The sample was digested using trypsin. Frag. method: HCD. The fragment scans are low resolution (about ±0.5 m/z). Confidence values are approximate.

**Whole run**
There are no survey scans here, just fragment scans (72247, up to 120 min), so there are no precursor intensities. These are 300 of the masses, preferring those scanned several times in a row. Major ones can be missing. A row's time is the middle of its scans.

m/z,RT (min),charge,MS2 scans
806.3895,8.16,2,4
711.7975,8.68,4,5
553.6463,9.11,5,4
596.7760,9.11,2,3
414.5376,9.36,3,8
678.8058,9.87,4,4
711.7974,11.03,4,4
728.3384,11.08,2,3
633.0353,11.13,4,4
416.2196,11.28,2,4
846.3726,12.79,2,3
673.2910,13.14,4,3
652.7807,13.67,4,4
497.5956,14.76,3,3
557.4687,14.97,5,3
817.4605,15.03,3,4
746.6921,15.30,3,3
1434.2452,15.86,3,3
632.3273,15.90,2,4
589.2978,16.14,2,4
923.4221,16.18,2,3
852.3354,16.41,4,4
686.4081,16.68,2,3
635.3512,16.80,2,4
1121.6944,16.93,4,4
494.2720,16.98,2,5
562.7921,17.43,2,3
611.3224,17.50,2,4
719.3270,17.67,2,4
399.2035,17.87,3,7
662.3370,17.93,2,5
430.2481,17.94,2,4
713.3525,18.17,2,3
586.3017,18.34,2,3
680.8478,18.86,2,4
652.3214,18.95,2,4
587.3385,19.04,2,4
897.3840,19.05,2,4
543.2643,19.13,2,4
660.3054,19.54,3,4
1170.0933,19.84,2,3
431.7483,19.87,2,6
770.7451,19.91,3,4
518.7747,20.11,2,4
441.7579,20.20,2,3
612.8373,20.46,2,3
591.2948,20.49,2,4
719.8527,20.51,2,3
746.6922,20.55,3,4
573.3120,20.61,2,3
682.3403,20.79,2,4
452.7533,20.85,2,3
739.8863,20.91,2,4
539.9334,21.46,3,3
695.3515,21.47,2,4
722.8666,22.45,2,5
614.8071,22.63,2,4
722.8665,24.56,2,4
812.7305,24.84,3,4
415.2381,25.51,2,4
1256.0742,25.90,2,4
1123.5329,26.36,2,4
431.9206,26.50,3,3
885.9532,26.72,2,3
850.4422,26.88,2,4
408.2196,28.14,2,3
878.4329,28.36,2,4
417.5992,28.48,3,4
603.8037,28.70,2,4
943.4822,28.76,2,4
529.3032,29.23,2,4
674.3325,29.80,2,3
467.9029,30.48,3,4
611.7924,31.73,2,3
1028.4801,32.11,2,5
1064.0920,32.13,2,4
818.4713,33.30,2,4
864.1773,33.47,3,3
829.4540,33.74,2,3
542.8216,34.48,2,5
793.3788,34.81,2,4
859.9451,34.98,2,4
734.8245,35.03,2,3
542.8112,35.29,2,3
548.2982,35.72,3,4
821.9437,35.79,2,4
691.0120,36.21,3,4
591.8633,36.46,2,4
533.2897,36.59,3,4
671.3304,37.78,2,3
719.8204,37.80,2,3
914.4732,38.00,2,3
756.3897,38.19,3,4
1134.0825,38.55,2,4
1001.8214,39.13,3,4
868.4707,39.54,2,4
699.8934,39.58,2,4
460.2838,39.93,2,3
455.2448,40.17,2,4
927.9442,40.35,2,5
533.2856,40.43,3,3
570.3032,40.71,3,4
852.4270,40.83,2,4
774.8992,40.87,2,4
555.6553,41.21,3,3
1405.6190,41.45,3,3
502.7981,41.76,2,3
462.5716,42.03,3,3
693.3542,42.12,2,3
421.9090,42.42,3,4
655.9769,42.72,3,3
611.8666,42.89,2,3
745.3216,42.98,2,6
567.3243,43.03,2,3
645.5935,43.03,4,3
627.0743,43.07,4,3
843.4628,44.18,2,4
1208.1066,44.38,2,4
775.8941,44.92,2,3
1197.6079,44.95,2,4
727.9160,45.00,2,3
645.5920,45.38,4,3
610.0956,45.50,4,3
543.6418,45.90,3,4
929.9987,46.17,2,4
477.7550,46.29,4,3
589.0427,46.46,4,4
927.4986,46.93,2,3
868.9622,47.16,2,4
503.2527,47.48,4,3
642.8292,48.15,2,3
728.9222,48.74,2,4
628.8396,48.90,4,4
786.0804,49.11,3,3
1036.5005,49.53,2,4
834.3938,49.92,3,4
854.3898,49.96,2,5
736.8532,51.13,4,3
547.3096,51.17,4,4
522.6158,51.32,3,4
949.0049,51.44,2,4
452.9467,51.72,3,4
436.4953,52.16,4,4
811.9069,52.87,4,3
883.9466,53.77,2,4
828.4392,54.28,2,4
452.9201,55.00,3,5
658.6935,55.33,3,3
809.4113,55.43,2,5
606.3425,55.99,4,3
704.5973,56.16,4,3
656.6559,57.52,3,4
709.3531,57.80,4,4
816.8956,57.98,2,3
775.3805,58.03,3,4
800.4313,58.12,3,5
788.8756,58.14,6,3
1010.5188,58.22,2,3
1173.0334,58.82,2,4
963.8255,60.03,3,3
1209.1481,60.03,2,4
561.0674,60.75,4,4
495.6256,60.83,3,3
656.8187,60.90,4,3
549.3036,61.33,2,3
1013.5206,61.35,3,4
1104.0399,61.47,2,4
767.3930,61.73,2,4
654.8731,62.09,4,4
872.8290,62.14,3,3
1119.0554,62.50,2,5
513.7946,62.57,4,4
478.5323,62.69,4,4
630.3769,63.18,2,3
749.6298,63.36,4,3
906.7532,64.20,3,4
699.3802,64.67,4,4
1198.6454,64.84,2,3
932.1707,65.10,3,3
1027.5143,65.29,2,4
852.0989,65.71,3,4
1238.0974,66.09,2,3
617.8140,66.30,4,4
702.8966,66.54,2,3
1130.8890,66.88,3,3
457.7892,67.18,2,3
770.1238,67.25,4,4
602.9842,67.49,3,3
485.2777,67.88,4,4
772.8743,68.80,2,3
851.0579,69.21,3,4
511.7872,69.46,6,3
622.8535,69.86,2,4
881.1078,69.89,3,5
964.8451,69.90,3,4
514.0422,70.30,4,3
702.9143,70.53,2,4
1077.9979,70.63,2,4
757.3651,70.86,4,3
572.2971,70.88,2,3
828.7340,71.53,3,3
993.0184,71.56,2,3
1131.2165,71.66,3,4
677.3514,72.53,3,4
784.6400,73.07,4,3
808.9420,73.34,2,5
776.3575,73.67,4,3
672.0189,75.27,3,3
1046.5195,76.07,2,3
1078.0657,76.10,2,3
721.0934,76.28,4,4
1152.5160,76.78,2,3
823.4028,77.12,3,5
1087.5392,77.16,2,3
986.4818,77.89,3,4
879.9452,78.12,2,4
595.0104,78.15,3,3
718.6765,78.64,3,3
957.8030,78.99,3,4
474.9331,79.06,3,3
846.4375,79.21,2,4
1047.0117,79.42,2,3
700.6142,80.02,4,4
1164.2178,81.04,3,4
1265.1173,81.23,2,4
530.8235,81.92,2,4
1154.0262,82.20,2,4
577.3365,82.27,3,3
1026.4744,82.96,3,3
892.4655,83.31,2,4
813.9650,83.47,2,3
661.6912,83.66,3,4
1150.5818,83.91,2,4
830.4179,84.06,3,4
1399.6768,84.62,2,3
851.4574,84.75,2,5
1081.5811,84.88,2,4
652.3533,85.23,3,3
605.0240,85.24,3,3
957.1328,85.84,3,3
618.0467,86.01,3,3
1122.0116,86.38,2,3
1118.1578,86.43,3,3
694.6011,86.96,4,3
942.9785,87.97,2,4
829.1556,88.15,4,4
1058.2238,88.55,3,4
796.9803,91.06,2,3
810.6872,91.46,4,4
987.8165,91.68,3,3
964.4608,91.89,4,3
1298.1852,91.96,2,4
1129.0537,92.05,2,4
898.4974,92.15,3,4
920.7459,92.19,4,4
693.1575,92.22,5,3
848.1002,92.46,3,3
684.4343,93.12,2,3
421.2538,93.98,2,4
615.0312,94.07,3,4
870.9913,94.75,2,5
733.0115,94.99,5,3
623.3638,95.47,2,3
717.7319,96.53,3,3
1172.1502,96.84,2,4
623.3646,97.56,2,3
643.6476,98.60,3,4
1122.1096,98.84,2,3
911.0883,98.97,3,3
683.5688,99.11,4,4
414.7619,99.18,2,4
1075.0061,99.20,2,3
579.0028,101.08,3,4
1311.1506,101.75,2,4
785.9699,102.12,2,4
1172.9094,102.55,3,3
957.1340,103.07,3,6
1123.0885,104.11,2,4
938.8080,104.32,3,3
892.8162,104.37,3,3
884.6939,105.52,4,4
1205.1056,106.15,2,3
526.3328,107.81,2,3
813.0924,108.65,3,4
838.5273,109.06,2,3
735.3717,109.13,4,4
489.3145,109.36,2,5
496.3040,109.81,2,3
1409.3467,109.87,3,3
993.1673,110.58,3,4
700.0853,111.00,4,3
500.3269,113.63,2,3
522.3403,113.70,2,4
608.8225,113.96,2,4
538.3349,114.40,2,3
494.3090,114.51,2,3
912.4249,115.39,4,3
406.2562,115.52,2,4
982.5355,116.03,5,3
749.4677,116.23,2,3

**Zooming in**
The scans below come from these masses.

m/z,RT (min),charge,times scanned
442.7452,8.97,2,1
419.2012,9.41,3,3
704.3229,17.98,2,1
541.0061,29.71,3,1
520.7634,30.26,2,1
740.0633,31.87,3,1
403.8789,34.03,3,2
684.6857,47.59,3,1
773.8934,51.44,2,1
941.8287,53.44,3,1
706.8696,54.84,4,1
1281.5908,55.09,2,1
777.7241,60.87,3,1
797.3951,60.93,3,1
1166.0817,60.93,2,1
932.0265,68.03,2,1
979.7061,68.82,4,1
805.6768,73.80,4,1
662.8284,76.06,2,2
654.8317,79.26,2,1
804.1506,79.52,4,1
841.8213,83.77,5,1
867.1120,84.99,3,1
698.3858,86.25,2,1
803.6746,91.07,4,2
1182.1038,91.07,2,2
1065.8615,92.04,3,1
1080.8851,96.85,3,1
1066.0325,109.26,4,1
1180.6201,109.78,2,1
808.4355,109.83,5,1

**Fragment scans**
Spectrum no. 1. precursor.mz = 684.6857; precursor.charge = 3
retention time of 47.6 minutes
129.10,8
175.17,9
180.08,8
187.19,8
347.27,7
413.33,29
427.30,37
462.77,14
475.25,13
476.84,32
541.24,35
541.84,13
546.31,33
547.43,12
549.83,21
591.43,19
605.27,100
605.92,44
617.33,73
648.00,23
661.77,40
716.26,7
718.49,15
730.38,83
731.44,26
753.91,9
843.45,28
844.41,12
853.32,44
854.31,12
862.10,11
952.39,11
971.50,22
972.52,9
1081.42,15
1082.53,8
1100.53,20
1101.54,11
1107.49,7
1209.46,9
Marked peaks: 175.17 -> y_1 +R; 347.27 -> y_3 +AT; 475.25 -> y_4 +Q; 546.31 -> y_5 +A; 617.33 -> y_6 +A; 730.38 -> y_7 +L; 843.45 -> y_8 +I; 971.50 -> y_9 +Q; 1100.53 -> y_10 +E; 862.10 -> y_15^2; 716.26 -> b_6; 853.32 -> b_7 +H; 427.30 -> b_7^2; 952.39 -> b_8 +V; 476.84 -> b_8^2; 1081.42 -> b_9 +E; 541.24 -> b_9^2; 1209.46 -> b_10 +Q; 605.27 -> b_10^2; 661.77 -> b_11^2 +I; 718.49 -> b_12^2 +L; 753.91 -> b_13^2 +A; 591.43 -> y_11-H2O^2; 547.43 -> y_5 iso1; 731.44 -> y_7 iso1; 844.41 -> y_8 iso1; 854.31 -> b_7 iso1; 972.52 -> y_9 iso1; 1101.54 -> y_10 iso1
Proposed peptides:
1. DDVTREHVEQILAAQATR: 99%

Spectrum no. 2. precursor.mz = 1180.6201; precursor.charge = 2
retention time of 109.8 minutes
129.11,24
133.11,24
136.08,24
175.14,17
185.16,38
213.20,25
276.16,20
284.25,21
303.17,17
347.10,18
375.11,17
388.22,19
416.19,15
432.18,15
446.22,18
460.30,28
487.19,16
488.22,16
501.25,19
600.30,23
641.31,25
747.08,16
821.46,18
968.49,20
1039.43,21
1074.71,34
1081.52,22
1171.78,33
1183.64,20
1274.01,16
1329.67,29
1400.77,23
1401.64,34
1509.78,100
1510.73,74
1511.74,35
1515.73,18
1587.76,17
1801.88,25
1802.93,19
Marked peaks: 303.17 -> y_2 +RK; 432.18 -> y_3 +E; 821.46 -> y_6 +ELF; 968.49 -> y_7 +F; 1081.52 -> y_8 +L; 1329.67 -> y_10 +FT; 1400.77 -> y_11 +A; 1515.73 -> y_12 +D; 1801.88 -> y_16; 1039.43 -> y_19^2 +GFA; 1074.71 -> y_20^2 +A; 213.20 -> b_2 +VI; 284.25 -> b_3 +A; 488.22 -> b_5 +GF; 129.11 -> y_1-H2O; 185.16 -> a_2; 460.30 -> a_5; 1171.78 -> p-H2O^2; 1802.93 -> y_16 iso1
Proposed peptides:
1. VIAGFAGGTADAFTLFELFERK: 99%

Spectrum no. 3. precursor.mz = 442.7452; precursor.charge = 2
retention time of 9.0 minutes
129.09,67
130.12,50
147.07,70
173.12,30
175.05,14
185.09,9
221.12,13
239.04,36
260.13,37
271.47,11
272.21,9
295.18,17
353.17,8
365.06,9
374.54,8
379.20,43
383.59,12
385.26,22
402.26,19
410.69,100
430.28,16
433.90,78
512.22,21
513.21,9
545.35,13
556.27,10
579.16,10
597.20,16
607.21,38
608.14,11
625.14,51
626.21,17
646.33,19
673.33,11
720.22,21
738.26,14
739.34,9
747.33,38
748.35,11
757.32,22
Marked peaks: 147.07 -> y_1 +K; 260.13 -> y_2 +L; 430.28 -> y_4 +GL; 545.35 -> y_5 +D; 646.33 -> y_6 +T; 747.33 -> y_7 +T; 239.04 -> b_2 +HT; 512.22 -> b_5 +TDG; 625.14 -> b_6 +L; 738.26 -> b_7 +L; 129.09 -> y_1-H2O; 221.12 -> b_2-H2O; 607.21 -> b_6-H2O; 720.22 -> b_7-H2O; 597.20 -> a_6; 433.90 -> p-H2O^2; 513.21 -> b_5 iso1; 608.14 -> b_6-H2O iso1; 626.21 -> b_6 iso1; 748.35 -> y_7 iso1
Proposed peptides:
1. HTTDGLLK: 99%

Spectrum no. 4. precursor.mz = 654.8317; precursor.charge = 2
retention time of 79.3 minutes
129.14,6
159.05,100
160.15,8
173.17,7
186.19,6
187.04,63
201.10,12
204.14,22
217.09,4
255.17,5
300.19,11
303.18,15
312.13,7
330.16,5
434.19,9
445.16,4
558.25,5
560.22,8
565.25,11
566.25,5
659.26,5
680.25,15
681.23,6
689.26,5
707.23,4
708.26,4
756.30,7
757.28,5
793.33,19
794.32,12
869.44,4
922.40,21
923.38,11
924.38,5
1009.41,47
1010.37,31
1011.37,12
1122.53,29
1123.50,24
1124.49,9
Marked peaks: 204.14 -> y_2 +GK; 303.18 -> y_3 +V; 434.19 -> y_4 +M; 565.25 -> y_5 +M; 680.25 -> y_6 +D; 793.33 -> y_7 +L; 922.40 -> y_8 +E; 1009.41 -> y_9 +S; 1122.53 -> y_10 +L; 187.04 -> b_2 +SV; 300.19 -> b_3 +L; 129.14 -> y_1-H2O; 186.19 -> y_2-H2O; 159.05 -> a_2; 566.25 -> y_5 iso1; 681.23 -> y_6 iso1; 794.32 -> y_7 iso1; 923.38 -> y_8 iso1; 1010.37 -> y_9 iso1; 1123.50 -> y_10 iso1
Proposed peptides:
1. SVLSELDMMVGK: 99%

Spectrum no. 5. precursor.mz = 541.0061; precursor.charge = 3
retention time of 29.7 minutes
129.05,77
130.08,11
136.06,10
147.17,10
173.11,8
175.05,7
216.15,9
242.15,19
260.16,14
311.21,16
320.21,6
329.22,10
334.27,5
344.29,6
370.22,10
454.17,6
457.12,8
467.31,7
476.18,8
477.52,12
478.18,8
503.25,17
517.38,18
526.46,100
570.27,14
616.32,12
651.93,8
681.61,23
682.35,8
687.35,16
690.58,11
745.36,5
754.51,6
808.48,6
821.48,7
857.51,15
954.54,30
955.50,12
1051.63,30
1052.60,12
Marked peaks: 147.17 -> y_1 +K; 260.16 -> y_2 +L; 517.38 -> y_4 +KD(+14.02); 616.32 -> y_5 +V; 687.35 -> y_6 +A; 344.29 -> y_6^2; 857.51 -> y_8 +GL; 954.54 -> y_9 +P; 478.18 -> y_9^2; 1051.63 -> y_10 +P; 526.46 -> y_10^2; 690.58 -> y_13^2 +QSL; 754.51 -> y_14^2 +K; 242.15 -> b_2 +LK; 370.22 -> b_3 +Q; 457.12 -> b_4 +S; 570.27 -> b_5 +L; 334.27 -> b_6^2 +P; 821.48 -> b_8 +PG; 503.25 -> b_10^2 +LA; 129.05 -> y_1-H2O; 745.36 -> y_14-H2O^2; 681.61 -> b_13^2 or y_13-H2O^2; 955.50 -> y_9 iso1; 1052.60 -> y_10 iso1
Proposed peptides:
1. LKQSLPPGLAVKD(+14.02)LK: 70%
2. LKQSLPPGLAVK(+14.02)DLK: 20%
The peaks do not settle the modification site.

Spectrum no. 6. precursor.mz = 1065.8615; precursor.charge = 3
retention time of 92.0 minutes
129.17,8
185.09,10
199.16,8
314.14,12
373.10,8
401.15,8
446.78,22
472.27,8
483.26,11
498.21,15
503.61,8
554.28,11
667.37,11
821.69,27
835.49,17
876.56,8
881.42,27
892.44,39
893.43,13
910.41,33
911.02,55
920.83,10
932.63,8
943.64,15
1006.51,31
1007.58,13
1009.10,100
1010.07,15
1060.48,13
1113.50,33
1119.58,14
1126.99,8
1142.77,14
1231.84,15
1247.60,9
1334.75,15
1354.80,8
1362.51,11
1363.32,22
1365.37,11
Marked peaks: 483.26 -> y_5; 554.28 -> y_6 +A; 667.37 -> y_7 +L; 892.44 -> y_9 +PQ; 446.78 -> y_9^2; 1006.51 -> y_10 +N; 503.61 -> y_10^2; 1119.58 -> y_11 +I; 1247.60 -> y_12 +Q; 1334.75 -> y_13 +S; 876.56 -> y_23^3; 1362.51 -> y_24^2 +P; 932.63 -> y_25^3 +A; 1009.10 -> y_27^3 +DD; 401.15 -> b_4; 472.27 -> b_5 +A; 373.10 -> a_4; 893.43 -> y_9 iso1; 1007.58 -> y_10 iso1
Proposed peptides:
1. VADDAPLMERVEYMLQSQINPQLAGHGGR: 90%

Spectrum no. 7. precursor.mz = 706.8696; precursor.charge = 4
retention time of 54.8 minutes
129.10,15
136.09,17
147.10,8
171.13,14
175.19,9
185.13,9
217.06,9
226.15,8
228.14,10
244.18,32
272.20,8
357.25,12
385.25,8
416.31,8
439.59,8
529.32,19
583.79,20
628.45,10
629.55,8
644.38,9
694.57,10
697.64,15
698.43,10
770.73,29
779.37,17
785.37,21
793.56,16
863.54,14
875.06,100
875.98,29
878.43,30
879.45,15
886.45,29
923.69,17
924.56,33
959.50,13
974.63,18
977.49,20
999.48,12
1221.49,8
Marked peaks: 147.10 -> y_1 +K; 244.18 -> y_2 +P; 357.25 -> y_3 +L; 529.32 -> y_5 +AT; 644.38 -> y_6 +N(+0.98); 1221.49 -> y_11; 875.06 -> y_16^2; 583.79 -> y_16^3; 924.56 -> y_17^2 +V; 779.37 -> b_7; 878.43 -> b_8 +V; 439.59 -> b_8^2; 977.49 -> b_9 +V; 129.10 -> y_1-H2O; 226.15 -> y_2-H2O; 959.50 -> b_9-H2O; 793.56 -> b_15-H2O^2; 886.45 -> b_17-H2O^2; 136.09 -> Y immonium; 879.45 -> b_8 iso1
Proposed peptides:
1. EKGYTSLVVVPVGHHSVEDFN(+0.98)ATLPK: 90%

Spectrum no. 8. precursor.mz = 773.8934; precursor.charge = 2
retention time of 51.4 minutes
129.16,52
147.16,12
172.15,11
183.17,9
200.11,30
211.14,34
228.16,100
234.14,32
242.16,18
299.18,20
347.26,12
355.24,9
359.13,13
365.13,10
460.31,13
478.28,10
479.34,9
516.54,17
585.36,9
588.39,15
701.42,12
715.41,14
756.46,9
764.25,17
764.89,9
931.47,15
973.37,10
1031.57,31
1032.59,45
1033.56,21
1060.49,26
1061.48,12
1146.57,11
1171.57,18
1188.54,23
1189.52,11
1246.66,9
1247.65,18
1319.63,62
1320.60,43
Marked peaks: 234.14 -> y_2 +KS; 347.26 -> y_3 +L; 460.31 -> y_4 +L; 588.39 -> y_5 +Q; 701.42 -> y_6 +I; 931.47 -> y_8 +DD; 1060.49 -> y_9 +E; 1188.54 -> y_10 +Q; 1319.63 -> y_11 +M; 228.16 -> b_2 +VQ; 359.13 -> b_3 +M; 1171.57 -> y_10-NH3; 715.41 -> y_12-H2O^2; 211.14 -> b_2-NH3; 200.11 -> a_2; 764.89 -> p-H2O^2; 1061.48 -> y_9 iso1; 1189.52 -> y_10 iso1; 1320.60 -> y_11 iso1
Proposed peptides:
1. VQMQEDDIQLLKS: 99%

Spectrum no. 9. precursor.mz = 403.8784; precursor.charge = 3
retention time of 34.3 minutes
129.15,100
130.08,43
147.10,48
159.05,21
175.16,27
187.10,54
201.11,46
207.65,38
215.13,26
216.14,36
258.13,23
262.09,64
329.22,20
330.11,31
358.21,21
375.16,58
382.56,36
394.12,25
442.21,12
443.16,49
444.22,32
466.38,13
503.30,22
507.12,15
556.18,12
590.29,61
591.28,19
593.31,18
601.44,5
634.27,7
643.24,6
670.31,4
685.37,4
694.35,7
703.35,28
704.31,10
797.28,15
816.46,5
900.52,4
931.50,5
Marked peaks: 147.10 -> y_1 +K; 262.09 -> y_2 +D; 375.16 -> y_3 +I; 503.30 -> y_4 +K; 590.29 -> y_5 +S; 703.35 -> y_6 +I; 816.46 -> y_7 +L; 931.50 -> y_8 +D; 466.38 -> y_8^2; 394.12 -> b_3 +MM(+15.99)D; 507.12 -> b_4 +L; 129.15 -> y_1-H2O; 358.21 -> y_3-NH3; 685.37 -> y_6-H2O; 591.28 -> y_5 iso1; 704.31 -> y_6 iso1
Proposed peptides:
1. MM(+15.99)DLISKIDK: 70%
2. M(+15.99)MDLISKIDK: 30%
The peaks do not settle the modification site.

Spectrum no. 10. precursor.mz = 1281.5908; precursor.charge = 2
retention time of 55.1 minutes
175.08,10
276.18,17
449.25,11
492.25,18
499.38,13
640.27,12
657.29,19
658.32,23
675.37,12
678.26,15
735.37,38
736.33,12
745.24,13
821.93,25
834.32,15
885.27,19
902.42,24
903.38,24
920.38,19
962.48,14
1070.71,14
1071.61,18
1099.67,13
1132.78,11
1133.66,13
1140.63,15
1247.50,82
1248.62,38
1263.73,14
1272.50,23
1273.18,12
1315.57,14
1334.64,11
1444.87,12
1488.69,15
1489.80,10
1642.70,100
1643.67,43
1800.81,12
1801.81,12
Marked peaks: 175.08 -> y_1 +R; 276.18 -> y_2 +T; 492.25 -> y_4 +SE; 678.26 -> y_5 +W; 735.37 -> y_6 +G; 834.32 -> y_7 +V; 962.48 -> y_9 +GA; 1247.50 -> y_12 +PGM; 1334.64 -> y_13 +S; 1488.69 -> y_15 +PG; 1642.70 -> y_17 +PG; 821.93 -> y_17^2; 1800.81 -> y_19 +GT; 1099.67 -> y_24^2; 675.37 -> b_7; 920.38 -> b_10 +SGT; 1315.57 -> b_15; 657.29 -> b_7-H2O; 658.32 -> b_7-NH3; 745.24 -> b_8-NH3; 902.42 -> b_10-H2O; 903.38 -> b_10-NH3; 1272.50 -> p-H2O^2; 736.33 -> y_6 iso1; 1248.62 -> y_12 iso1; 1489.80 -> y_15 iso1; 1643.67 -> y_17 iso1; 1801.81 -> y_19 iso1
Proposed peptides:
1. YSNGPGVSGTPGPGSPGMGAVGWSETR: 99%

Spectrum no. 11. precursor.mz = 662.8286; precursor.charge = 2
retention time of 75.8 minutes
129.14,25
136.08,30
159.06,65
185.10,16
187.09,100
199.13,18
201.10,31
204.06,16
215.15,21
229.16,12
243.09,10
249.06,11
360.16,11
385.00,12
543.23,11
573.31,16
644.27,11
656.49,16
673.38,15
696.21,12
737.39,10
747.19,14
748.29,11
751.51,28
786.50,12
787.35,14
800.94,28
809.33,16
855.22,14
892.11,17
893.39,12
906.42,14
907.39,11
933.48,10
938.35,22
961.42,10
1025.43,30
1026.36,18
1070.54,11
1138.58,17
Compared with scan 4, the neutral mass is about 15.99 Da heavier. The peaks in common include that scan's b_2 and y_2. Moved by the same mass: that scan's y_6 to 696.21, y_7 to 809.33, y_8 to 938.35, y_9 to 1025.43, y_10 to 1138.58.
Marked peaks: 204.06 -> y_2 +GK; 696.21 -> y_6; 809.33 -> y_7 +L; 938.35 -> y_8 +E; 1025.43 -> y_9 +S; 1138.58 -> y_10 +L; 187.09 -> b_2 +SV; 129.14 -> y_1-H2O; 159.06 -> a_2; 1026.36 -> y_9 iso1
Proposed peptides:
1. SVLSELDMM(+15.99)VGK: 50%
2. SVLSELDM(+15.99)MVGK: 45%
The peaks do not settle the modification site.

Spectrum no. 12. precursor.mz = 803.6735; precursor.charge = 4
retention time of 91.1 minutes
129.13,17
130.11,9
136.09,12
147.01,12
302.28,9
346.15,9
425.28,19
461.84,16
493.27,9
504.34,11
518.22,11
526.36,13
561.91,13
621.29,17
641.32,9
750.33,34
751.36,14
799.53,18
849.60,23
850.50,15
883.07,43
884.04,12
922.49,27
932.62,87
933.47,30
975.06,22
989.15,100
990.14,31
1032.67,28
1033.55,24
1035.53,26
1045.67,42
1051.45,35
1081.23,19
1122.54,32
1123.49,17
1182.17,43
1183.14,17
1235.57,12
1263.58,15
Marked peaks: 147.01 -> y_1 +K; 346.15 -> y_3 +AK; 493.27 -> y_4 +F; 621.29 -> y_5 +Q; 750.33 -> y_6 +E; 849.60 -> y_7 +V; 425.28 -> y_7^2; 1051.45 -> y_9 +SD; 526.36 -> y_9^2; 1122.54 -> y_10 +A; 561.91 -> y_10^2; 1235.57 -> y_11 +L; 975.06 -> y_17^2; 1032.67 -> y_18^2 +D; 922.49 -> b_7; 461.84 -> b_7^2; 1035.53 -> b_8 +L; 518.22 -> b_8^2; 1263.58 -> b_10 +LD; 883.07 -> b_14^2; 932.62 -> b_15^2 +V; 989.15 -> b_16^2 +L; 1045.67 -> b_17^2 +L; 1081.23 -> b_18^2 +A; 1182.17 -> b_20^2 +SD; 799.53 -> p-H2O^4; 136.09 -> Y immonium; 751.36 -> y_6 iso1; 850.50 -> y_7 iso1; 1123.49 -> y_10 iso1
Proposed peptides:
1. IFDRYLNLLDYSHNVLLASDVEQFAKK: 99%

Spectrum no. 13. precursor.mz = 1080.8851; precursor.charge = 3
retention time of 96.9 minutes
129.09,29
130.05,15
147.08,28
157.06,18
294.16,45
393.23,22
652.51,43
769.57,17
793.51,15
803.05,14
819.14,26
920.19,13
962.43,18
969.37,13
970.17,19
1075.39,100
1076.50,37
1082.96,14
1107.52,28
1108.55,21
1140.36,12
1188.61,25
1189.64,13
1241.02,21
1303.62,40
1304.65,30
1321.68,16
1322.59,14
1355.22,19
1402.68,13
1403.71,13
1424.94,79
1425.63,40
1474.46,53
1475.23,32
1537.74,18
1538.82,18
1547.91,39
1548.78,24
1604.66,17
Marked peaks: 147.08 -> y_1 +K; 294.16 -> y_2 +F; 393.23 -> y_3 +V; 793.51 -> y_6 +RED; 1107.52 -> y_9 +NSI; 1321.68 -> y_11 +TI; 1537.74 -> y_13 +SE; 769.57 -> y_13^2; 819.14 -> y_14^2 +V; 920.19 -> y_16^2 +SD; 969.37 -> y_17^2 +V; 1140.36 -> y_20^2 +LLD; 1403.71 -> y_24^2; 962.43 -> b_8; 1188.61 -> b_10 +LL; 1303.62 -> b_11 +D; 652.51 -> b_11^2; 1402.68 -> b_12 +V; 1604.66 -> b_14 +SD; 803.05 -> b_14^2; 1424.94 -> b_25^2; 1474.46 -> b_26^2 +V; 1547.91 -> b_27^2 +F; 129.09 -> y_1-H2O; 157.06 -> a_2; 1108.55 -> y_9 iso1; 1189.64 -> b_10 iso1; 1322.59 -> y_11 iso1; 1538.82 -> y_13 iso1
Proposed peptides:
1. AIYSQRNELLDVSDVSETINSIREDVFK: 99%

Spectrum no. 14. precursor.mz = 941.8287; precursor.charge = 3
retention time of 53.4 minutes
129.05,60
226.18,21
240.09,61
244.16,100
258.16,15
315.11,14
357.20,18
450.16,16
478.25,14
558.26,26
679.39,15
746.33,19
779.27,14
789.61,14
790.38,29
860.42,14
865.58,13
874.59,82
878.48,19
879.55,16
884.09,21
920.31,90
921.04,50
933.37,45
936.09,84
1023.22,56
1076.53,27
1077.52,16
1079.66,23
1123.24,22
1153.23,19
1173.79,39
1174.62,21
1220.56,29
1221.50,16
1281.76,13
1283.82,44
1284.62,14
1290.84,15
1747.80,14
Relative to scan 7, this peptide measures about 0.99 Da lighter. The peaks in common include that scan's b_7, b_8, y_2, y_3 and y_16^2.
Marked peaks: 244.16 -> y_2 +PK; 357.20 -> y_3 +L; 790.38 -> y_7; 1220.56 -> y_11; 679.39 -> y_12^2 +H; 1747.80 -> y_16; 874.59 -> y_16^2; 1023.22 -> y_19^2 +VVV; 1079.66 -> y_20^2 +L; 1123.24 -> y_21^2 +S; 1173.79 -> y_22^2 +T; 1283.82 -> y_24^2 +GY; 258.16 -> b_2 +EK; 315.11 -> b_3 +G; 478.25 -> b_4 +Y; 779.27 -> b_7 +TSL; 878.48 -> b_8 +V; 1076.53 -> b_10 +VV; 789.61 -> b_22^3; 1290.84 -> b_24^2 +TL; 129.05 -> y_1-H2O; 226.18 -> y_2-H2O; 865.58 -> y_16-H2O^2; 860.42 -> b_8-H2O; 1281.76 -> b_24-H2O^2; 450.16 -> a_4; 240.09 -> b_2-H2O or b_4^2; 936.09 -> p-H2O^3; 1077.52 -> b_10 iso1; 1221.50 -> y_11 iso1
Proposed peptides:
1. EKGYTSLVVVPVGHHSVEDFNATLPK: 99%

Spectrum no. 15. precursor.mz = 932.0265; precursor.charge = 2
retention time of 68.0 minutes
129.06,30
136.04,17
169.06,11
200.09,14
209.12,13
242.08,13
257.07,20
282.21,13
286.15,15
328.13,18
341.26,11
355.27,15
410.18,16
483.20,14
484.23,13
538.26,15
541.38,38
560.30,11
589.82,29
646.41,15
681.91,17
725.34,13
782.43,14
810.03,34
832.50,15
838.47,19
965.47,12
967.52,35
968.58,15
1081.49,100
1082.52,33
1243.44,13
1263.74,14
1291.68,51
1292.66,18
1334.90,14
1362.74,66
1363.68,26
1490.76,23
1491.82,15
Marked peaks: 782.43 -> y_7; 341.26 -> b_3 +RAI; 725.34 -> b_6 +QQQ; 838.47 -> b_7 +I; 967.52 -> b_8 +E; 1081.49 -> b_9 +N; 541.38 -> b_9^2; 589.82 -> b_10^2 +P; 1291.68 -> b_11 +L; 646.41 -> b_11^2; 1362.74 -> b_12 +A; 681.91 -> b_12^2; 1490.76 -> b_13 +Q; 810.03 -> b_14^2 +Q; 355.27 -> y_3-H2O; 483.20 -> y_4-H2O; 129.06 -> a_1; 200.09 -> a_2; 1263.74 -> a_11; 968.58 -> b_8 iso1; 1082.52 -> b_9 iso1; 1292.66 -> b_11 iso1; 1363.68 -> b_12 iso1; 1491.82 -> b_13 iso1
Proposed peptides:
1. RAIQQQIENPLAQQIL: 99%

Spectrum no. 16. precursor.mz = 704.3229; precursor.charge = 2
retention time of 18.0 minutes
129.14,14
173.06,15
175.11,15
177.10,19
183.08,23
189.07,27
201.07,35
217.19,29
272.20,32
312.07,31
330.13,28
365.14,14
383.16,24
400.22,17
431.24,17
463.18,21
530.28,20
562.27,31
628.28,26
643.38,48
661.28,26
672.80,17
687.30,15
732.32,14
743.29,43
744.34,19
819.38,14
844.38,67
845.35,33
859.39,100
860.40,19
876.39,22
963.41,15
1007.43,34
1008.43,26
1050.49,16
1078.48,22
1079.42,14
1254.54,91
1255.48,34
Marked peaks: 175.11 -> y_1 +R; 272.20 -> y_2 +P; 400.22 -> y_3 +Q; 628.28 -> y_5 +EV; 743.29 -> y_6 +N(+0.98); 844.38 -> y_7 +T; 1007.43 -> y_8 +Y; 1078.48 -> y_9 +A; 201.07 -> b_2 +EA; 330.13 -> b_3 +E; 183.08 -> b_2-H2O; 312.07 -> b_3-H2O; 173.06 -> a_2; 383.16 -> b_4-H2O or y_3-NH3; 744.34 -> y_6 iso1; 845.35 -> y_7 iso1; 1079.42 -> y_9 iso1
Proposed peptides:
1. EAEAYTN(+0.98)EVQPR: 99%

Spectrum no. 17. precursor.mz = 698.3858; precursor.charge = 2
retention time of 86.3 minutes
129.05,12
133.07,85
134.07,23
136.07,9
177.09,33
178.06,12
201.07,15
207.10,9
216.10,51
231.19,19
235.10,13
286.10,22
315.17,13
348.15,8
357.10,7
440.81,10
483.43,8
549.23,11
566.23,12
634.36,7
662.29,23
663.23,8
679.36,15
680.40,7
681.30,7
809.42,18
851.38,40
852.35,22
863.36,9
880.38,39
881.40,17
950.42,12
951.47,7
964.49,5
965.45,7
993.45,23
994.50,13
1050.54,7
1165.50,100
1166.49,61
Marked peaks: 231.19 -> y_2 +IV; 216.10 -> b_2 +TN; 315.17 -> b_3 +V; 549.23 -> b_5 +PH; 662.29 -> b_6 +I; 809.42 -> b_7 +F; 880.38 -> b_8 +A; 440.81 -> b_8^2; 993.45 -> b_9 +I; 1050.54 -> b_10 +G; 1165.50 -> b_11 +D; 863.36 -> b_8-NH3; 634.36 -> a_6; 965.45 -> a_9; 663.23 -> b_6 iso1; 881.40 -> b_8 iso1; 994.50 -> b_9 iso1; 1166.49 -> b_11 iso1
Proposed peptides:
1. TNVPHIFAIGDIV: 99%

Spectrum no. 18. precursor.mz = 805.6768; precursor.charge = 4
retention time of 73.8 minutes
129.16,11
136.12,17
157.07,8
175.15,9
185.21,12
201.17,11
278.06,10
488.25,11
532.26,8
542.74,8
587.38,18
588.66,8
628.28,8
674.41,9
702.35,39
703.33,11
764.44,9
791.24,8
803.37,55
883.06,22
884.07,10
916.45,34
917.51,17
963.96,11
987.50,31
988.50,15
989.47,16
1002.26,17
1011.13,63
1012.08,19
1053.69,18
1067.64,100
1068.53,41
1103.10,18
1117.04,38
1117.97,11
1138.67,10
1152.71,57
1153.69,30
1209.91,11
Marked peaks: 175.15 -> y_1 +R; 488.25 -> y_4 +QNA; 587.38 -> y_5 +V; 702.35 -> y_6 +D; 803.37 -> y_7 +T; 916.45 -> y_8 +I; 987.50 -> y_9 +A; 201.17 -> b_2 +EA; 989.47 -> b_8; 1011.13 -> b_17^2; 674.41 -> b_17^3; 1067.64 -> b_18^2 +L; 1117.04 -> b_19^2 +V; 1152.71 -> b_20^2 +A; 157.07 -> y_1-H2O; 136.12 -> Y immonium; 703.33 -> y_6 iso1; 917.51 -> y_8 iso1; 988.50 -> y_9 iso1
Proposed peptides:
1. EAIYRQLDQTTQRFNVGLVAITDVQNAR: 90%

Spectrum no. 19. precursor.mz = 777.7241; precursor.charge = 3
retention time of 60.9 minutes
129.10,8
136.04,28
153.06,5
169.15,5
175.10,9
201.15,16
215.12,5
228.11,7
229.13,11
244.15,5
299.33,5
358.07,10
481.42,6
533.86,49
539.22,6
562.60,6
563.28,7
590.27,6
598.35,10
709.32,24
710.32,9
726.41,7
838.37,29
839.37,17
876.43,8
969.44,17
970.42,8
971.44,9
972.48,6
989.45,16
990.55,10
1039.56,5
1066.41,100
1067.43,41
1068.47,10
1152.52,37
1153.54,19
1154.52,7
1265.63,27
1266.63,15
Marked peaks: 175.10 -> y_1 +R; 539.22 -> y_4 +NSY; 709.32 -> y_6 +GL; 838.37 -> y_7 +E; 969.44 -> y_8 +M; 1066.41 -> y_9 +P; 533.86 -> y_9^2; 590.27 -> y_10^2 +L; 228.11 -> b_2 +LN; 299.33 -> b_3 +A; 876.43 -> b_9; 989.45 -> b_10 +L; 1152.52 -> b_11 +Y; 1265.63 -> b_12 +L; 971.44 -> b_10-H2O; 136.04 -> Y immonium; 710.32 -> y_6 iso1; 839.37 -> y_7 iso1; 970.42 -> y_8 iso1; 990.55 -> b_10 iso1; 1067.43 -> y_9 iso1; 1153.54 -> b_11 iso1; 1266.63 -> b_12 iso1
Proposed peptides:
1. LNAQPHGASLYLPMEGLNSYR: 99%

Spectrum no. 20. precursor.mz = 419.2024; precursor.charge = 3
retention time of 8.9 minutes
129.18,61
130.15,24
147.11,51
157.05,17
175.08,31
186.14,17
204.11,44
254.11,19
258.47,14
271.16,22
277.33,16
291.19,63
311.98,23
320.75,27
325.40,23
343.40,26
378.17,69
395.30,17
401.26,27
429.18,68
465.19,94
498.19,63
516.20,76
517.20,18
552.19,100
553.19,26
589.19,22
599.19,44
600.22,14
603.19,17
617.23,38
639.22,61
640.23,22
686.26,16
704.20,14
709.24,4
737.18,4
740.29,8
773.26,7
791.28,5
Marked peaks: 147.11 -> y_1 +K; 204.11 -> y_2 +G; 291.19 -> y_3 +S; 378.17 -> y_4 +S; 465.19 -> y_5 +S; 552.19 -> y_6 +S; 639.22 -> y_7 +S; 740.29 -> y_8 +T; 271.16 -> b_2 +NR; 429.18 -> b_4 +TG; 516.20 -> b_5 +S; 617.23 -> b_6 +T; 704.20 -> b_7 +S; 791.28 -> b_8 +S; 186.14 -> y_2-H2O; 254.11 -> b_2-NH3; 498.19 -> b_5-H2O; 686.26 -> b_7-H2O; 773.26 -> b_8-H2O; 517.20 -> b_5 iso1; 553.19 -> y_6 iso1; 640.23 -> y_7 iso1
Proposed peptides:
1. NRTGSTSSSSSGK: 99%

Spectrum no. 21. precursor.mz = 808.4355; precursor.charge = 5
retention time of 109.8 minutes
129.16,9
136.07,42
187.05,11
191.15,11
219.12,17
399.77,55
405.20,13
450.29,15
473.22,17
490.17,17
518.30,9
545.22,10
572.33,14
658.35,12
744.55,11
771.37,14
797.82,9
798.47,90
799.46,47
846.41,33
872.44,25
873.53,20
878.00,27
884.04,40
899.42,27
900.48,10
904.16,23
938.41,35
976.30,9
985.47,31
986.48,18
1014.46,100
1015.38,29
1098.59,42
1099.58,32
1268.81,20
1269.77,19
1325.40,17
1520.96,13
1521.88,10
Marked peaks: 473.22 -> y_4; 572.33 -> y_5 +V; 798.47 -> y_7 +PE; 399.77 -> y_7^2; 899.42 -> y_8 +T; 450.29 -> y_8^2; 904.16 -> b_17^2; 1268.81 -> b_23^2; 1325.40 -> b_24^2 +L; 884.04 -> b_24^3; 938.41 -> b_25^3 +Y; 1520.96 -> b_27^2 +LD; 1014.46 -> b_27^3; 846.41 -> b_16^2 or b_23^3; 136.07 -> Y immonium; 799.46 -> y_7 iso1; 900.48 -> y_8 iso1
Proposed peptides:
1. GIDQHMLATLRDAVLGDFRPDLTLYLDVTPEVGLKR: 90%

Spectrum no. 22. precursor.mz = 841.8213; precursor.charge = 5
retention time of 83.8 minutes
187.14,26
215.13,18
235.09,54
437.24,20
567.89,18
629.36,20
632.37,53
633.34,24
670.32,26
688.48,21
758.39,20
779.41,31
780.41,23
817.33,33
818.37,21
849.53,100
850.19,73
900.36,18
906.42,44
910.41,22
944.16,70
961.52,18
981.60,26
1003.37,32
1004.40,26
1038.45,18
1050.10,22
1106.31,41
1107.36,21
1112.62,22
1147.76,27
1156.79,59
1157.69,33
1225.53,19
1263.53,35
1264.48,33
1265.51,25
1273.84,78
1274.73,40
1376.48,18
Marked peaks: 629.36 -> y_4; 758.39 -> y_5 +E; 779.41 -> y_12^2; 1106.31 -> y_18^2; 1156.79 -> y_19^2 +T; 1225.53 -> y_20^2 +H; 1273.84 -> y_21^2 +P; 849.53 -> y_21^3; 906.42 -> y_23^3 +GI; 944.16 -> y_24^3 +I; 981.60 -> y_25^3 +L; 670.32 -> b_6; 817.33 -> b_7 +F; 1003.37 -> b_9 +AD; 567.89 -> b_10^2 +M; 1263.53 -> b_11 +E; 632.37 -> b_11^2; 1376.48 -> b_12 +L; 1112.62 -> b_30^3; 1147.76 -> y_19-H2O^2; 818.37 -> b_7 iso1; 1004.40 -> b_9 iso1; 1264.48 -> b_11 iso1
Proposed peptides:
1. ERPGVMFADMELIGIPHTIVLGDRNLDNDDIEYKYR: 90%

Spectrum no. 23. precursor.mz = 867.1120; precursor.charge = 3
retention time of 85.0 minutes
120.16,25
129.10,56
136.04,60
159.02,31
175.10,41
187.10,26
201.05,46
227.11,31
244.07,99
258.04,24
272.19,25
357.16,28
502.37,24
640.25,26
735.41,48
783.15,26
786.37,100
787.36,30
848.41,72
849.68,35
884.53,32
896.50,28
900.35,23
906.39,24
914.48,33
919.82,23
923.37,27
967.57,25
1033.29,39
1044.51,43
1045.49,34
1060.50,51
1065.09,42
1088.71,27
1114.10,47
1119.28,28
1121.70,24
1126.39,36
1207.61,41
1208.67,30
Marked peaks: 244.07 -> y_2 +PK; 357.16 -> y_3 +I; 502.37 -> y_8^2; 1060.50 -> y_9 +G; 640.25 -> y_11^2 +AF; 258.04 -> b_2 +RT; 735.41 -> b_6; 848.41 -> b_7 +L; 1044.51 -> b_9 +PV; 227.11 -> y_2-NH3; 129.10 -> a_1 or y_1-H2O; 1207.61 -> b_10 or y_10; 120.16 -> F immonium; 136.04 -> Y immonium; 1045.49 -> b_9 iso1
Proposed peptides:
1. RTISYNLPVYNAFGM(+15.99)IEQEIPK: 90%

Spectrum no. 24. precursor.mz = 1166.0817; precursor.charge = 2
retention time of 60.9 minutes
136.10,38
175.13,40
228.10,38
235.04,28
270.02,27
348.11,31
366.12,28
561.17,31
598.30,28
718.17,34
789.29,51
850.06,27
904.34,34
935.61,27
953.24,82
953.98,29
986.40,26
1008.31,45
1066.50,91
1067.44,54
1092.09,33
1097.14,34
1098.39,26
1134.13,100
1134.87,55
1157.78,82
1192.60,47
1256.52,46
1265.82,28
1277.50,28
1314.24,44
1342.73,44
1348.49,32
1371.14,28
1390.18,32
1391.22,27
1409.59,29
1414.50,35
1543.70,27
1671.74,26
Same neutral mass as scan 19, in a different charge state and at about the same time. Shared peaks include that scan's b_2, b_12, y_1 and y_9.
Marked peaks: 175.13 -> y_1 +R; 1066.50 -> y_9; 1342.73 -> y_11 +YL; 904.34 -> y_16^2; 953.24 -> y_17^2 +P; 228.10 -> b_2 +LN; 718.17 -> b_7; 789.29 -> b_8 +A; 1265.82 -> b_12; 953.98 -> b_18^2; 136.10 -> Y immonium; 1067.44 -> y_9 iso1
Proposed peptides:
1. LNAQPHGASLYLPMEGLNSYR: 90%

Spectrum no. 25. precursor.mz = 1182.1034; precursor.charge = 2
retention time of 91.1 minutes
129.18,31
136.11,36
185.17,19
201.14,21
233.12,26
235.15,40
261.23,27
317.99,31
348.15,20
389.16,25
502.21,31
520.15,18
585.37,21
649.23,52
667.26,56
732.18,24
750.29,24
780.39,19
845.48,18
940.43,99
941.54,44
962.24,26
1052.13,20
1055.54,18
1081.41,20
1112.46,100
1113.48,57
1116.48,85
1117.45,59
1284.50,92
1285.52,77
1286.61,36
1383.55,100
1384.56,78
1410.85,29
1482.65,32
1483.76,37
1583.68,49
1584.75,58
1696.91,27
Marked peaks: 940.43 -> y_9; 1055.54 -> y_10 +N(+0.98); 1112.46 -> y_11 +G; 1284.50 -> y_13 +GD; 1383.55 -> y_14 +V; 1482.65 -> y_15 +V; 1583.68 -> y_16 +T; 1696.91 -> y_17 +L; 1052.13 -> y_21^2; 261.23 -> b_2 +IF; 348.15 -> b_3 +S; 667.26 -> b_6 +FTA; 780.39 -> b_7 +L; 649.23 -> b_6-H2O; 233.12 -> a_2; 136.11 -> Y immonium; 941.54 -> y_9 iso1; 1113.48 -> y_11 iso1; 1285.52 -> y_13 iso1; 1384.56 -> y_14 iso1; 1584.75 -> y_16 iso1
Proposed peptides:
1. IFSFTALTVVGDGN(+0.98)GRVGFGYGK: 85%
2. another sequence or form: 15%

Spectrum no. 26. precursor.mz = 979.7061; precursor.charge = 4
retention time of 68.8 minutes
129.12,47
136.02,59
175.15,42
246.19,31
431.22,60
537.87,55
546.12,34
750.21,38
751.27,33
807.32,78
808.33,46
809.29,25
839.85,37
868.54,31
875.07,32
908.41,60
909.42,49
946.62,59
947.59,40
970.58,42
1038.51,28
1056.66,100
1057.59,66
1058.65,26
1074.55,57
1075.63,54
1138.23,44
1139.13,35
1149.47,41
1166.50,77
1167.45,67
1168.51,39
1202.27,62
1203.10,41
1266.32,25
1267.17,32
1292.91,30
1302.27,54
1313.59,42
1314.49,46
Marked peaks: 175.15 -> y_1 +R; 246.19 -> y_2 +A; 431.22 -> y_4 +GQ; 546.12 -> y_5 +D; 750.21 -> y_7 +GF; 807.32 -> y_8 +G; 908.41 -> y_9 +T; 1166.50 -> y_12 +GNS; 1313.59 -> y_13 +F; 1074.55 -> b_11; 537.87 -> b_11^2; 875.07 -> b_19^2; 1056.66 -> b_22^2 +TFD; 1138.23 -> b_23^2 +Y; 1202.27 -> b_24^2 +Q; 1266.32 -> b_25^2 +Q; 136.02 -> Y immonium; 808.33 -> y_8 iso1; 1167.45 -> y_12 iso1
Proposed peptides:
1. TKKPGAGDTAFPGTGGFSATFDYQQAFGNSTGGFDGQAR as its M+1 isotope: 85%
2. another sequence or form: 15%

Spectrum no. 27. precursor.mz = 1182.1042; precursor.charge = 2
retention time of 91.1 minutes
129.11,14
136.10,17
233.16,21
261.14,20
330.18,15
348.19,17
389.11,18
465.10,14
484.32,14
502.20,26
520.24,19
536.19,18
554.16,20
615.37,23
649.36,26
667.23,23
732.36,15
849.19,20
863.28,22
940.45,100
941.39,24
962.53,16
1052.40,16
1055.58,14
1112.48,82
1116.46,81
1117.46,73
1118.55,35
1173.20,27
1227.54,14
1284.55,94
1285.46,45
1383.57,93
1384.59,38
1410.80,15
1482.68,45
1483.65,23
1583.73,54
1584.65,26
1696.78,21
Same precursor as scan 25 and at about the same time. The peaks in common include that scan's y_10, y_11, y_13, y_14, y_15, y_16, y_17 and y_21^2.
Marked peaks: 940.45 -> y_9; 1055.58 -> y_10 +N(+0.98); 1112.48 -> y_11 +G; 1227.54 -> y_12 +D; 1284.55 -> y_13 +G; 1383.57 -> y_14 +V; 1482.68 -> y_15 +V; 1583.73 -> y_16 +T; 1696.78 -> y_17 +L; 849.19 -> y_17^2; 1052.40 -> y_21^2; 261.14 -> b_2 +IF; 348.19 -> b_3 +S; 667.23 -> b_6 +FTA; 129.11 -> y_1-H2O; 554.16 -> y_5-NH3; 1116.46 -> y_22-H2O^2; 330.18 -> b_3-H2O; 649.36 -> b_6-H2O; 863.28 -> b_8-H2O; 962.53 -> b_9-H2O; 233.16 -> a_2; 1173.20 -> p-H2O^2; 136.10 -> Y immonium; 941.39 -> y_9 iso1; 1285.46 -> y_13 iso1; 1384.59 -> y_14 iso1; 1483.65 -> y_15 iso1; 1584.65 -> y_16 iso1
Proposed peptides:
1. IFSFTALTVVGDGN(+0.98)GRVGFGYGK: 90%

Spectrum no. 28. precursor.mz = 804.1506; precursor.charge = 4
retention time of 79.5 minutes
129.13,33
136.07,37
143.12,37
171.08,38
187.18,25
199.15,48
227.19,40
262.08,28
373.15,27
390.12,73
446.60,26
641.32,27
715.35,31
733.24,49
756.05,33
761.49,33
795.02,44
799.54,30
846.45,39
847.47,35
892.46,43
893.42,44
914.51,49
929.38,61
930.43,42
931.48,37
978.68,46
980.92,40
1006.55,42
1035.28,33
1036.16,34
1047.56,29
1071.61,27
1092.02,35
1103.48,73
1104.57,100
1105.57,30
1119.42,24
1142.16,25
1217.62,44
Marked peaks: 892.46 -> y_9; 446.60 -> y_9^2; 1006.55 -> y_10 +N; 1119.42 -> y_11 +I; 171.08 -> b_2 +VA; 1103.48 -> b_19^2; 143.12 -> a_2; 373.15 -> a_4; 136.07 -> Y immonium
Proposed peptides:
1. VADDAPLMERVEYM(+15.99)LQSQINPQLAGHGGR as its M+2 isotope: 40%
2. VADDAPLM(+15.99)ERVEYMLQSQINPQLAGHGGR as its M+2 isotope: 35%
3. another sequence or form: 25%
The peaks do not settle the modification site.

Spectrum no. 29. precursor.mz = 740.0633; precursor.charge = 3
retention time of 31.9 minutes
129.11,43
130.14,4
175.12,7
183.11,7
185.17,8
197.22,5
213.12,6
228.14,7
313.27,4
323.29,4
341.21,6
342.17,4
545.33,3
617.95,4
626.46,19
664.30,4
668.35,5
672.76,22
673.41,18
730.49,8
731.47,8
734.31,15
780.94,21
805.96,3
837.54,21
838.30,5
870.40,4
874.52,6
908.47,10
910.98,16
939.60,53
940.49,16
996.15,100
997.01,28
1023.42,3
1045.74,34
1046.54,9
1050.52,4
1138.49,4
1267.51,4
Marked peaks: 175.12 -> y_1 +R; 672.76 -> y_13^2; 730.49 -> y_14^2 +D; 780.94 -> y_15^2 +T; 837.54 -> y_16^2 +I; 910.98 -> y_17^2 +F; 939.60 -> y_18^2 +G; 996.15 -> y_19^2 +L; 1045.74 -> y_20^2 +V; 341.21 -> b_3 +KVL; 545.33 -> b_5 +GF; 874.52 -> b_8 +ITD; 323.29 -> b_3-H2O; 313.27 -> a_3; 731.47 -> a_7; 734.31 -> p-H2O^3
Proposed peptides:
1. KVLGFITDAGGRTSHTSIMAR: 90%

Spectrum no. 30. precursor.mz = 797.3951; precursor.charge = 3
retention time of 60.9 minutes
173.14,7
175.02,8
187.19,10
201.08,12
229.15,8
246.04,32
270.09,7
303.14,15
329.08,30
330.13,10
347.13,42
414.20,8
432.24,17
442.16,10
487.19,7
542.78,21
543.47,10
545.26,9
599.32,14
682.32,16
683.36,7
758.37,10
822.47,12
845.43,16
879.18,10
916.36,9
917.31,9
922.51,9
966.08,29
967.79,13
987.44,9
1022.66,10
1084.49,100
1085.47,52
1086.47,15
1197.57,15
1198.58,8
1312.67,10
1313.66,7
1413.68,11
Marked peaks: 175.02 -> y_1 +R; 303.14 -> y_2 +Q; 545.26 -> y_4 +IE; 682.32 -> y_5 +H; 845.43 -> y_6 +Y; 916.36 -> y_7 +A; 987.44 -> y_8 +A; 1084.49 -> y_9 +P; 1197.57 -> y_10 +L; 599.32 -> y_10^2; 1312.67 -> y_11 +D; 1413.68 -> y_12 +T; 758.37 -> y_13^2 +T; 822.47 -> y_14^2 +E; 879.18 -> y_15^2 +L; 922.51 -> y_16^2 +S; 966.08 -> y_17^2 +S; 1022.66 -> y_18^2 +I; 246.04 -> b_2 +MN; 347.13 -> b_3 +T; 414.20 -> y_3-H2O; 329.08 -> b_3-H2O; 442.16 -> b_4-H2O; 432.24 -> y_3 or a_4; 542.78 -> y_9^2 or y_14-H2O^3; 683.36 -> y_5 iso1; 1085.47 -> y_9 iso1; 1198.58 -> y_10 iso1; 1313.66 -> y_11 iso1
Proposed peptides:
1. MNTISSLETTDLPAAYHIEQR: 99%

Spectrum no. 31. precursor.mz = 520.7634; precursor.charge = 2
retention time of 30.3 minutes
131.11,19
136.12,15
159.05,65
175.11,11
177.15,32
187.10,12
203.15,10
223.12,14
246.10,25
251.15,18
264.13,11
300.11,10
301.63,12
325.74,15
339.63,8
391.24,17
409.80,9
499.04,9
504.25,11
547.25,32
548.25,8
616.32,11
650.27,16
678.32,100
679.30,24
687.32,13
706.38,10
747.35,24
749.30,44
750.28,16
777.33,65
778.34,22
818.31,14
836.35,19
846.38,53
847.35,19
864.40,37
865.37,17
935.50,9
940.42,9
Marked peaks: 177.15 -> y_2 +AS; 264.13 -> y_3 +S; 547.25 -> b_5; 678.32 -> b_6 +M; 339.63 -> b_6^2; 777.33 -> b_7 +V; 864.40 -> b_8 +S; 935.50 -> b_9 +A; 159.05 -> y_2-H2O; 246.10 -> y_3-H2O; 846.38 -> b_8-H2O; 650.27 -> a_6; 136.12 -> Y immonium; 548.25 -> b_5 iso1; 679.30 -> b_6 iso1; 778.34 -> b_7 iso1; 865.37 -> b_8 iso1
Proposed peptides:
1. GRGYLMVSAS: 99%

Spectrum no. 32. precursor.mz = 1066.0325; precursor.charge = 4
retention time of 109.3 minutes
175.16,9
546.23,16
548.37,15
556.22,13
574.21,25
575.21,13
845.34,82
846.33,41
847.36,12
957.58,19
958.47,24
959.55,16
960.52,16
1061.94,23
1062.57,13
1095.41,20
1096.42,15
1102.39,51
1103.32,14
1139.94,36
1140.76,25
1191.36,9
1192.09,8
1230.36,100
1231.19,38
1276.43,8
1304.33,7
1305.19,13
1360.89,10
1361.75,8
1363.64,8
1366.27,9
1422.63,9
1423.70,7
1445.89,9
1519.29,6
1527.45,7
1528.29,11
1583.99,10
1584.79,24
Marked peaks: 175.16 -> y_1 +R; 845.34 -> y_8; 958.47 -> y_9 +L; 1095.41 -> y_10 +H; 548.37 -> y_10^2; 957.58 -> y_25^3; 574.21 -> b_5; 1276.43 -> b_11; 1191.36 -> b_20^2; 1304.33 -> b_22^2 +PE; 1360.89 -> b_23^2 +L; 1527.45 -> b_26^2 +VSF; 1583.99 -> b_27^2 +L; 556.22 -> b_5-H2O; 546.23 -> a_5; 1230.36 -> y_32^3 or b_21-H2O^2; 575.21 -> b_5 iso1; 846.33 -> y_8 iso1; 959.55 -> y_9 iso1; 1096.42 -> y_10 iso1
Proposed peptides:
1. FTTSHPIEFTDDIIEVYRDTPELVSFLHLPVQSGSDR: 90%

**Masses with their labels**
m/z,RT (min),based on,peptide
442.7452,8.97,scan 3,HTTDGLLK
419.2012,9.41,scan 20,NRTGSTSSSSSGK
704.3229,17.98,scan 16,EAEAYTN(+0.98)EVQPR
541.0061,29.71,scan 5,LKQSLPPGLAVKD(+14.02)LK (site uncertain)
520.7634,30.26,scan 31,GRGYLMVSAS
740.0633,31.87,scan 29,KVLGFITDAGGRTSHTSIMAR
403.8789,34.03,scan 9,MM(+15.99)DLISKIDK (site uncertain)
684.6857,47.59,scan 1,DDVTREHVEQILAAQATR
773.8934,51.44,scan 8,VQMQEDDIQLLKS
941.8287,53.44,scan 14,EKGYTSLVVVPVGHHSVEDFNATLPK
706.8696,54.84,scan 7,EKGYTSLVVVPVGHHSVEDFN(+0.98)ATLPK
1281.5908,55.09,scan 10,YSNGPGVSGTPGPGSPGMGAVGWSETR
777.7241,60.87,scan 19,LNAQPHGASLYLPMEGLNSYR
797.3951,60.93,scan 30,MNTISSLETTDLPAAYHIEQR
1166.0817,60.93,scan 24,LNAQPHGASLYLPMEGLNSYR
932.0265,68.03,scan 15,RAIQQQIENPLAQQIL
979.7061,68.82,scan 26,TKKPGAGDTAFPGTGGFSATFDYQQAFGNSTGGFDGQAR as its M+1 isotope
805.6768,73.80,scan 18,EAIYRQLDQTTQRFNVGLVAITDVQNAR
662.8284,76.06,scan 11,SVLSELDMM(+15.99)VGK (site uncertain)
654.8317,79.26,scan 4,SVLSELDMMVGK
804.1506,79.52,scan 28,VADDAPLMERVEYM(+15.99)LQSQINPQLAGHGGR as its M+2 isotope (only a guess)
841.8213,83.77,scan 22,ERPGVMFADMELIGIPHTIVLGDRNLDNDDIEYKYR
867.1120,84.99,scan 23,RTISYNLPVYNAFGM(+15.99)IEQEIPK
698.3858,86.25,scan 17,TNVPHIFAIGDIV
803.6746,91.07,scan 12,IFDRYLNLLDYSHNVLLASDVEQFAKK
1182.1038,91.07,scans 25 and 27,IFSFTALTVVGDGN(+0.98)GRVGFGYGK
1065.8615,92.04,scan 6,VADDAPLMERVEYMLQSQINPQLAGHGGR
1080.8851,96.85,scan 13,AIYSQRNELLDVSDVSETINSIREDVFK
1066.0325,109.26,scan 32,FTTSHPIEFTDDIIEVYRDTPELVSFLHLPVQSGSDR
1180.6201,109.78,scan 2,VIAGFAGGTADAFTLFELFERK
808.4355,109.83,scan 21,GIDQHMLATLRDAVLGDFRPDLTLYLDVTPEVGLKR